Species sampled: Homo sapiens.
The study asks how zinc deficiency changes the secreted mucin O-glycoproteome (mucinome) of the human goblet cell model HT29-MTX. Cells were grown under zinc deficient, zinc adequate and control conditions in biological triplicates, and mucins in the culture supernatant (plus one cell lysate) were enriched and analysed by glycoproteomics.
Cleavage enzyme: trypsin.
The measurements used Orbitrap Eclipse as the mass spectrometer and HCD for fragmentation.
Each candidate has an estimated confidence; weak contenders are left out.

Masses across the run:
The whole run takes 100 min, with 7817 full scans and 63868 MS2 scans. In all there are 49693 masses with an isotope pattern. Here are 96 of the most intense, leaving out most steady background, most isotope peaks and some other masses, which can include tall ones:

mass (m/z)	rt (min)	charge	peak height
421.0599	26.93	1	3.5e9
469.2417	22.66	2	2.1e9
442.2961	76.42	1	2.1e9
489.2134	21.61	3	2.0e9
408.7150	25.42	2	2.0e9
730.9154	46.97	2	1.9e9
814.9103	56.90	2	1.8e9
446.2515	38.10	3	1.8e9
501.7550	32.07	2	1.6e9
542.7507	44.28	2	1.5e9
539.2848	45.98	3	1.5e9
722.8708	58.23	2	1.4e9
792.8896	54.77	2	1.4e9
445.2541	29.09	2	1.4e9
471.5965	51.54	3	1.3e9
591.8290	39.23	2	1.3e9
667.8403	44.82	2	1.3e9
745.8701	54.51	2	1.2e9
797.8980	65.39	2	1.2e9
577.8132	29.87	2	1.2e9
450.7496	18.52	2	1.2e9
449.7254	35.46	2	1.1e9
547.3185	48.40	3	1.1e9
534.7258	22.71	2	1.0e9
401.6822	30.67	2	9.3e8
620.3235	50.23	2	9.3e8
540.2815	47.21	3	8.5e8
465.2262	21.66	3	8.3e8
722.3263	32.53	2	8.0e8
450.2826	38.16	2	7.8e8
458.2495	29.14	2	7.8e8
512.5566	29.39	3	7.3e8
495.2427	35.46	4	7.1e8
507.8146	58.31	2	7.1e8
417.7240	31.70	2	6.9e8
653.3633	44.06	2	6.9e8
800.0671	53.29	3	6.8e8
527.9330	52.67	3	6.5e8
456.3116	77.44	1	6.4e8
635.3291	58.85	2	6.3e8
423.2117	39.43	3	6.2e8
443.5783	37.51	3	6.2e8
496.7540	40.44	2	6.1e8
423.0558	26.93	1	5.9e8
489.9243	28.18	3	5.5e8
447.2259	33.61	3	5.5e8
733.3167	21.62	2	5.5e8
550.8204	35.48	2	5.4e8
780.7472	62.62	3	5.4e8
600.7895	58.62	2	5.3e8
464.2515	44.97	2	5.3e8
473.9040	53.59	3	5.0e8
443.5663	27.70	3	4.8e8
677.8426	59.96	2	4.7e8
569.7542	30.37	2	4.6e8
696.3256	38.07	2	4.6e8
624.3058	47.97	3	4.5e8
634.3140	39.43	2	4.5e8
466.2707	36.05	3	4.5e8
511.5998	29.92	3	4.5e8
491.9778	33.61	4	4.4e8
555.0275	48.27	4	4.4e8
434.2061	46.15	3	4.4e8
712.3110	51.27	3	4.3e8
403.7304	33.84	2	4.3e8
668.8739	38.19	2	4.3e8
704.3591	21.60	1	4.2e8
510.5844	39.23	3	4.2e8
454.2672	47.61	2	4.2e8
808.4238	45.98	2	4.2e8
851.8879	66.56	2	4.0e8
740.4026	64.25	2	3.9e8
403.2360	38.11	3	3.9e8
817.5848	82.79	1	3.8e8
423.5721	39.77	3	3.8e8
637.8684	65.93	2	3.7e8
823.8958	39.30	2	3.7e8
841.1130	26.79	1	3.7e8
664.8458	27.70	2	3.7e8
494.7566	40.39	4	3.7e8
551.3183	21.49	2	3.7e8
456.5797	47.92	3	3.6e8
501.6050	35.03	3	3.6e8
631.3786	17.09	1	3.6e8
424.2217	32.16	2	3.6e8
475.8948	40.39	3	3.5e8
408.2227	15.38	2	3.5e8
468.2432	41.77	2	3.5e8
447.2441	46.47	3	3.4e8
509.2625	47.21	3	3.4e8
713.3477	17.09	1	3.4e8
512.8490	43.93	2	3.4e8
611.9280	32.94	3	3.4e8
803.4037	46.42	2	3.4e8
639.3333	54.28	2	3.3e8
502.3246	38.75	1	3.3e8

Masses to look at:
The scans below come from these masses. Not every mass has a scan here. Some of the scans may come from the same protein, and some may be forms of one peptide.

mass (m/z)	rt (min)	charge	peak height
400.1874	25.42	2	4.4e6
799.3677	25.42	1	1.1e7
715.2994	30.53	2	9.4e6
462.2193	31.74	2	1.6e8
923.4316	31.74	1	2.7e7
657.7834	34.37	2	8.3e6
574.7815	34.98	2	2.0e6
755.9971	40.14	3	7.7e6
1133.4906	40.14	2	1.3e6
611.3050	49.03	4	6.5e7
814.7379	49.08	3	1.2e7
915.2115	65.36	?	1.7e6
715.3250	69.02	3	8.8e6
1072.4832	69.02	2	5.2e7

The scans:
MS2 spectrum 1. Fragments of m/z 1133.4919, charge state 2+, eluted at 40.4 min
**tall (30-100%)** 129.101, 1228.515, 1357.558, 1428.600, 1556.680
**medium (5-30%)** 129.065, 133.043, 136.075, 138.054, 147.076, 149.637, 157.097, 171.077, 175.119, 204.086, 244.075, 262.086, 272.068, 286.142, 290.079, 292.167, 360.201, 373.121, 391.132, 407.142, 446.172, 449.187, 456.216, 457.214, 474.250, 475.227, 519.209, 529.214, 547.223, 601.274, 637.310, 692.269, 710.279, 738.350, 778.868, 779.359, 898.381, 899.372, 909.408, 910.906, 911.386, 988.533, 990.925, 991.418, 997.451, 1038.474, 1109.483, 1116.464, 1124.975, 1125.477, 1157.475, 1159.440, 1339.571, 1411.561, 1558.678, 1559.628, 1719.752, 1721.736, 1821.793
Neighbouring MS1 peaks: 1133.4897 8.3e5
Annotation: 129.10 = a2; 133.04 = imm. C(cam); 136.08 = imm. Y; 157.10 = b2; 175.12 = y1; 244.08 = internal-C(cam)T-H2O; 262.09 = internal-C(cam)T; 272.07 = internal-EC(cam)-H2O; 286.14 = b3; 290.08 = internal-EC(cam); 292.17 = internal-YK; 360.20 = y3; 446.17 = b4; 457.21 = y4-NH3; 474.25 = y4; 529.21 = b5-H2O; 547.22 = b5; 637.31 = y5; 692.27 = b6-H2O; 710.28 = b6; 738.35 = y6; 898.38 = y7; 909.41 = b8; 910.91 = y15++; 990.93 = y16++; 997.45 = y8; 1038.47 = b9; 1109.48 = b10; 1124.98 = precursor-NH3++; 1125.48 = precursor-NH3++ isotope; 1157.48 = y9; 1228.52 = y10; 1339.57 = y11-H2O; 1357.56 = y11; 1411.56 = y12-NH3; 1428.60 = y12; 1556.68 = y13; 1719.75 = y14
Interpretation: GVEC(cam)TYKAEAC(cam)VC(cam)TYNGQR
Est. probability: 0.99
From: Mucin-5AC (MUC5AC, P98088)

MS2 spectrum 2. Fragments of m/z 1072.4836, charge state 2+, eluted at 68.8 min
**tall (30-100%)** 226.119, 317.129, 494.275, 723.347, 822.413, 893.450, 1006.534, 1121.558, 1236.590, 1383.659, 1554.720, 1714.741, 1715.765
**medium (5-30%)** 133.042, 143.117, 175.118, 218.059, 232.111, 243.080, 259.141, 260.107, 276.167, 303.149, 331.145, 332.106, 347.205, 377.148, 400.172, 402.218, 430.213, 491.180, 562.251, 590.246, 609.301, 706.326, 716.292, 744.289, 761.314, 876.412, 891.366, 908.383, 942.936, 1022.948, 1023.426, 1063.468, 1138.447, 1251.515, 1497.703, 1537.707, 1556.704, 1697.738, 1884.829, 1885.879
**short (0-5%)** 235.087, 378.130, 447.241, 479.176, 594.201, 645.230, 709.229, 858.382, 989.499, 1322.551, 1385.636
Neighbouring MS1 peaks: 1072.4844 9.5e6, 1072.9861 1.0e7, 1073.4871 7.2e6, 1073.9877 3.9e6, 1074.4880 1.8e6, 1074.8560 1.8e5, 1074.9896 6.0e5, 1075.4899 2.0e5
Annotation: 133.04 = imm. C(cam); 175.12 = y1; 218.06 = internal-C(cam)G; 232.11 = a2; 259.14 = y2-NH3; 260.11 = b2; 276.17 = y2; 317.13 = b3; 331.15 = internal-C(cam)GL; 332.11 = internal-C(cam)GN; 347.21 = y3; 377.15 = internal-NFD; 378.13 = internal-FDD; 402.22 = a4; 430.21 = b4; 494.28 = y4; 562.25 = a5; 590.25 = b5; 609.30 = y5; 723.35 = y6; 744.29 = b7-NH3; 761.31 = b7; 822.41 = y7; 893.45 = y8; 908.38 = b8; 942.94 = y17++; 989.50 = y9-NH3; 1006.53 = y9; 1022.95 = y18++; 1063.47 = precursor-H2O++; 1121.56 = y10; 1236.59 = y11; 1251.52 = b11; 1322.55 = b12; 1383.66 = y12; 1497.70 = y13; 1537.71 = y14-NH3; 1554.72 = y14; 1697.74 = y15-NH3; 1714.74 = y15
Interpretation: VC(cam)GLC(cam)GNFDDIAVNDFATR
Est. probability: 0.99
From: Mucin-5AC (MUC5AC, P98088)

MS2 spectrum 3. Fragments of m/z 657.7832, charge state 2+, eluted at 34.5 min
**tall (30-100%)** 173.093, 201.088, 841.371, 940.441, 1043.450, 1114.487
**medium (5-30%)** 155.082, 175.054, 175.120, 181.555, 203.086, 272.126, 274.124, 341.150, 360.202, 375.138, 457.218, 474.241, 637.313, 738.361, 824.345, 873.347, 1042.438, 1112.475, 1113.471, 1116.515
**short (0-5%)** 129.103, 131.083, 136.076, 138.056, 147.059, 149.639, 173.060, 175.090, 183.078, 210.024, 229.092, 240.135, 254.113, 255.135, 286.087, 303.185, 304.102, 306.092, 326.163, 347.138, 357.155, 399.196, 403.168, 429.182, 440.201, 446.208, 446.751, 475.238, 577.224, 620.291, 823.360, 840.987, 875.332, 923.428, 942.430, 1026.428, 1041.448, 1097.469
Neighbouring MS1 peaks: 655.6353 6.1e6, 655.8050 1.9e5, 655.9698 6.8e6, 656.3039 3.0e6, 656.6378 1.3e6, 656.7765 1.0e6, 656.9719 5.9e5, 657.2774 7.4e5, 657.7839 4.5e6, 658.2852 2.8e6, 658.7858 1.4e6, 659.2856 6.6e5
Compared with scan 1, the neutral mass is about 951.42 Da lighter. Shared peaks include scan 1's y1, y3, y4, y5 and y6.
Annotation: 136.08 = imm. Y; 147.06 = internal-AC-CO; 173.09 = a2; 175.05 = internal-AC; 175.09 = internal-CV-CO; 175.12 = y1; 183.08 = b2-H2O; 201.09 = b2; 203.09 = internal-CV; 254.11 = b3-H2O; 272.13 = b3; 274.12 = internal-ACV; 303.19 = y2; 360.20 = y3; 375.14 = b4; 403.17 = internal-EACV; 457.22 = y4-NH3; 474.24 = y4; 577.22 = b6; 620.29 = y5-NH3; 637.31 = y5; 738.36 = y6; 823.36 = y7-H2O; 824.35 = y7-NH3; 841.37 = y7; 940.44 = y8; 1026.43 = y9-NH3; 1043.45 = y9; 1097.47 = y10-NH3; 1114.49 = y10
Interpretation: AEACVCTYNGQR
Est. probability: 0.99
From: Mucin-5AC (MUC5AC, P98088)

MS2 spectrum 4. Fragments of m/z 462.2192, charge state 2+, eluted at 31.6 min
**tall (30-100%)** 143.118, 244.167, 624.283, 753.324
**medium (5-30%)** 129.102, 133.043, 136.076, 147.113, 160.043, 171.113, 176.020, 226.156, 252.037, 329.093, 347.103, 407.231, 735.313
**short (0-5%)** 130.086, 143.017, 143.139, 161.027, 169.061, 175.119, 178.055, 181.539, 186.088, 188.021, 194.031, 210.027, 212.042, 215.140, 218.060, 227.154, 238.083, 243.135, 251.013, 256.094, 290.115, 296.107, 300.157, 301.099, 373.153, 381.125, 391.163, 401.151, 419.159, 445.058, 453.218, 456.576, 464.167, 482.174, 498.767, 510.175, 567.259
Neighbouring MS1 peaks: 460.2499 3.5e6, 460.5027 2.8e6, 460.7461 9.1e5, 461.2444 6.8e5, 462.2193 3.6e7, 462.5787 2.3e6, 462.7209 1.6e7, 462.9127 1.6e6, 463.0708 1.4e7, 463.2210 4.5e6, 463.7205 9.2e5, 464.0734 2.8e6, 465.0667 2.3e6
Annotation: 129.10 = y1-H2O; 130.09 = y1-NH3; 133.04 = imm. C(cam); 136.08 = imm. Y; 143.12 = a2; 147.11 = y1; 171.11 = b2; 215.14 = internal-LE-CO; 218.06 = internal-GC(cam); 226.16 = y2-H2O; 243.14 = internal-LE; 244.17 = y2; 300.16 = b3; 329.09 = internal-EGC(cam)-H2O; 347.10 = internal-EGC(cam); 381.13 = internal-GC(cam)Y; 407.23 = y3; 453.22 = precursor-H2O++; 567.26 = y4; 624.28 = y5; 735.31 = y6-H2O; 753.32 = y6
Interpretation: GLEGC(cam)YPK
Est. probability: 0.99
From: Mucin-5AC (MUC5AC, P98088) (or a close relative)

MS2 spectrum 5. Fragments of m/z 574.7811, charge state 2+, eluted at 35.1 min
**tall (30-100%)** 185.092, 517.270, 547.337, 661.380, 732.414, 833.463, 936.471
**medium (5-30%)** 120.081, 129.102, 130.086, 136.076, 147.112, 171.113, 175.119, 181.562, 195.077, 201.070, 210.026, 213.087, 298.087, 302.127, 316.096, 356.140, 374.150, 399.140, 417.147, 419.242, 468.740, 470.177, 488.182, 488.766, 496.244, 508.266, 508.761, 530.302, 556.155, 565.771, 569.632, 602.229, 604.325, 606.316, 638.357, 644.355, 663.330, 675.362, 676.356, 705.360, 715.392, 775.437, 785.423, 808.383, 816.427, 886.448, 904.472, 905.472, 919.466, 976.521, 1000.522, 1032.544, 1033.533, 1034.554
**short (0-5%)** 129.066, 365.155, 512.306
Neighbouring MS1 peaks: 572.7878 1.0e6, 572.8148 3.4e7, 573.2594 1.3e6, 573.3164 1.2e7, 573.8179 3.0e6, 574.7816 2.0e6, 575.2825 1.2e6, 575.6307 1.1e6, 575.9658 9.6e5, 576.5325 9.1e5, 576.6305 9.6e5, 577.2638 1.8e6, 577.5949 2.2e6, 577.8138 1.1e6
Annotation: 120.08 = imm. F; 129.10 = y1-H2O; 130.09 = y1-NH3; 147.11 = y1; 185.09 = a2; 195.08 = b2-H2O; 201.07 = internal-PC; 213.09 = b2; 298.09 = b3-H2O; 316.10 = b3; 399.14 = b4-H2O; 417.15 = b4; 468.74 = y8++; 470.18 = b5-H2O; 488.18 = b5; 508.27 = y9-H2O++; 508.76 = y9-NH3++; 517.27 = y9++; 530.30 = y4-NH3; 547.34 = y4; 565.77 = precursor-H2O++; 602.23 = b6; 644.36 = y5-NH3; 661.38 = y5; 715.39 = y6-NH3; 732.41 = y6; 816.43 = y7-NH3; 833.46 = y7; 936.47 = y8; 1033.53 = y9
Interpretation: DPCTANPFRK
Est. probability: 0.99
From: Mucin-5AC (MUC5AC, P98088) (or a close relative)

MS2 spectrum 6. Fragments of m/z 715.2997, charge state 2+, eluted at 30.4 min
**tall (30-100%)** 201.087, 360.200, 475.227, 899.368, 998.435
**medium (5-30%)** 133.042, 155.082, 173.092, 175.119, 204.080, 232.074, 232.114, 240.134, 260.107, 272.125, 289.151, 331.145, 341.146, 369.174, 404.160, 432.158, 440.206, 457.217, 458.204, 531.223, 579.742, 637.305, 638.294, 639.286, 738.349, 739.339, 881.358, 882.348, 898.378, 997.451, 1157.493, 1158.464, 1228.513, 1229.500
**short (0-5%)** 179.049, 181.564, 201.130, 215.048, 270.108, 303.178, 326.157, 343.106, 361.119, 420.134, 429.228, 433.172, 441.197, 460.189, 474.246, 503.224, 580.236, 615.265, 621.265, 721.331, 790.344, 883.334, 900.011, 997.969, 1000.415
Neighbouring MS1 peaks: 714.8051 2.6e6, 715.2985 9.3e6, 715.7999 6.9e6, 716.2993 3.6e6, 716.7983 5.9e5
Relative to scan 3, this peptide measures about 115.03 Da heavier. Recurring here: scan 3's b2, b3, y1, y2 and y3. Shifted by that mass: that scan's y9 to 1158.46, y10 to 1229.50.
Annotation: 133.04 = imm. C(cam); 173.09 = a2; 175.12 = y1; 201.09 = b2; 204.08 = internal-AC(cam)-CO; 232.07 = internal-AC(cam); 232.11 = internal-C(cam)V-CO; 260.11 = internal-C(cam)V; 272.13 = b3; 303.18 = y2; 331.15 = internal-AC(cam)V; 343.11 = internal-EAC(cam)-H2O; 360.20 = y3; 361.12 = internal-EAC(cam); 404.16 = a4; 432.16 = b4; 457.22 = y4-H2O; 458.20 = y4-NH3; 460.19 = internal-EAC(cam)V; 475.23 = y4; 531.22 = b5; 579.74 = y9++; 615.27 = y10++; 621.27 = y5-NH3; 638.29 = y5; 721.33 = y6-H2O; 739.34 = y6; 881.36 = y7-H2O; 882.35 = y7-NH3; 899.37 = y7; 998.44 = y8; 1158.46 = y9; 1229.50 = y10
Interpretation: AEAC(cam)VC(cam)TYN(deam)GQR
Est. probability: 0.99
From: Mucin-5AC (MUC5AC, P98088)

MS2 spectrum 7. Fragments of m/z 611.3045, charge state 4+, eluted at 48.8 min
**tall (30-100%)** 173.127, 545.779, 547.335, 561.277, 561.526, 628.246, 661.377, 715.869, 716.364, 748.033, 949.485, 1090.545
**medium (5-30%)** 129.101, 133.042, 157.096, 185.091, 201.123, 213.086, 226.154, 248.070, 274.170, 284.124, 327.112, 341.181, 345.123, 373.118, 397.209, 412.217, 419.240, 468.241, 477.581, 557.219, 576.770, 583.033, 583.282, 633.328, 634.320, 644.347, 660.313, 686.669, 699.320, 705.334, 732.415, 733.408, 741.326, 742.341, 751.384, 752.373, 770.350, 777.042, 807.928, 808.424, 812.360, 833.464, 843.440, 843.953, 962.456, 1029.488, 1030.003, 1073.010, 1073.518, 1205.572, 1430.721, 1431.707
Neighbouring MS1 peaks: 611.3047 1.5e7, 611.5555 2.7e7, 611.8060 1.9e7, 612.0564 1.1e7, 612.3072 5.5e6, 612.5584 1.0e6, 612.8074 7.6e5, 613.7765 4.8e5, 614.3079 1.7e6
Against scan 5, this peptide measures about 1293.64 Da heavier. Recurring here: scan 5's y4, y5, y6 and y7.
Annotation: 129.10 = y1-H2O; 133.04 = imm. C(cam); 157.10 = internal-SP-CO; 173.13 = a2; 185.09 = internal-SP; 201.12 = b2; 213.09 = internal-PD; 226.15 = internal-PK; 248.07 = internal-SC(cam); 274.17 = y4++; 284.12 = internal-PDA; 327.11 = internal-PSC(cam)-H2O; 341.18 = internal-PKD; 345.12 = internal-PSC(cam); 373.12 = internal-C(cam)PD; 397.21 = internal-PDAL; 412.22 = internal-APKD; 477.58 = y12+++; 545.78 = y9++; 547.34 = y4; 561.28 = y20++++; 561.53 = y20++++ isotope; 583.03 = y21++++; 583.28 = y21++++ isotope; 633.33 = y17+++; 644.35 = y5-NH3; 661.38 = y5; 686.67 = y18+++; 715.87 = y12++; 716.36 = y12++ isotope; 732.42 = y6; 748.03 = y20+++; 751.38 = y13++; 777.04 = y21+++; 807.93 = y14++; 808.42 = y14++ isotope; 833.46 = y7; 843.44 = y15++; 949.49 = y17++; 1029.49 = y18++; 1073.01 = y19++; 1073.52 = y9-NH3; 1090.55 = y9; 1205.57 = y10; 1430.72 = y12; 1431.71 = b14-H2O
Interpretation: LSPSC(cam)PDALAPKDPC(cam)TANPFRK
Est. probability: 0.99
From: Mucin-5AC (MUC5AC, P98088) (or a close relative)

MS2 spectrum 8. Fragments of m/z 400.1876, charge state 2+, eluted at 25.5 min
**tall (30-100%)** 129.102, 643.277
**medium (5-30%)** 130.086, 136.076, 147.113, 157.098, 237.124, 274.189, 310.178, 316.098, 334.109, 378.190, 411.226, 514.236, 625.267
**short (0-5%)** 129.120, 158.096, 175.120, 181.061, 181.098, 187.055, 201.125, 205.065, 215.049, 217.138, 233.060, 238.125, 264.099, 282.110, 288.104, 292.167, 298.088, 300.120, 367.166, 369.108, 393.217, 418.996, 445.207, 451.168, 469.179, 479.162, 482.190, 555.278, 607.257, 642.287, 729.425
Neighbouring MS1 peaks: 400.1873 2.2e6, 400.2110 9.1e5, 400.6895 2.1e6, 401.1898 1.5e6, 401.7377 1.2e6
Annotation: 129.10 = a2; 130.09 = y1-NH3; 136.08 = imm. Y; 147.11 = y1; 157.10 = b2; 187.06 = internal-CT-H2O; 205.07 = internal-CT; 215.05 = internal-EC-H2O; 233.06 = internal-EC; 292.17 = y2-H2O; 310.18 = y2; 316.10 = internal-ECT-H2O; 334.11 = internal-ECT; 393.22 = y3-H2O; 411.23 = y3; 514.24 = y4; 625.27 = y5-H2O; 643.28 = y5
Interpretation: GVECTYK
Est. probability: 0.99
From: Mucin-5AC (MUC5AC, P98088)

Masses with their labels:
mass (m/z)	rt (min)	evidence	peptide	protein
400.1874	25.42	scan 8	GVECTYK	MUC5AC
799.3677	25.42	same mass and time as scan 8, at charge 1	GVECTYK	MUC5AC
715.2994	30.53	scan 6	AEAC(cam)VC(cam)TYN(deam)GQR	MUC5AC
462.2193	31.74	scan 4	GLEGC(cam)YPK	MUC5AC (or a close relative)
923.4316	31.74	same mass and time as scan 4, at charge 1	GLEGC(cam)YPK	MUC5AC (or a close relative)
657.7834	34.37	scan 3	AEACVCTYNGQR	MUC5AC
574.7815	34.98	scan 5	DPCTANPFRK	MUC5AC (or a close relative)
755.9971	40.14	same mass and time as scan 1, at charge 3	GVEC(cam)TYKAEAC(cam)VC(cam)TYNGQR	MUC5AC
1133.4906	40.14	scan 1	GVEC(cam)TYKAEAC(cam)VC(cam)TYNGQR	MUC5AC
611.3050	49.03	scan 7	LSPSC(cam)PDALAPKDPC(cam)TANPFRK	MUC5AC (or a close relative)
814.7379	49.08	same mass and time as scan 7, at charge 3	LSPSC(cam)PDALAPKDPC(cam)TANPFRK	MUC5AC (or a close relative)
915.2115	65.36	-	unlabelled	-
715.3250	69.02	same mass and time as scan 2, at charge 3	VC(cam)GLC(cam)GNFDDIAVNDFATR	MUC5AC
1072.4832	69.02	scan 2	VC(cam)GLC(cam)GNFDDIAVNDFATR	MUC5AC

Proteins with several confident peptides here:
- Scans 1, 2, 3, 4, 5, 6, 7 and 8: 7 peptides of Mucin-5AC (MUC5AC, P98088). These scans cover residues 1032-1050, 1067-1088, 1202-1209 and 1265-1283 of its 5654 residues. 3 of the peptides could also come from a close relative.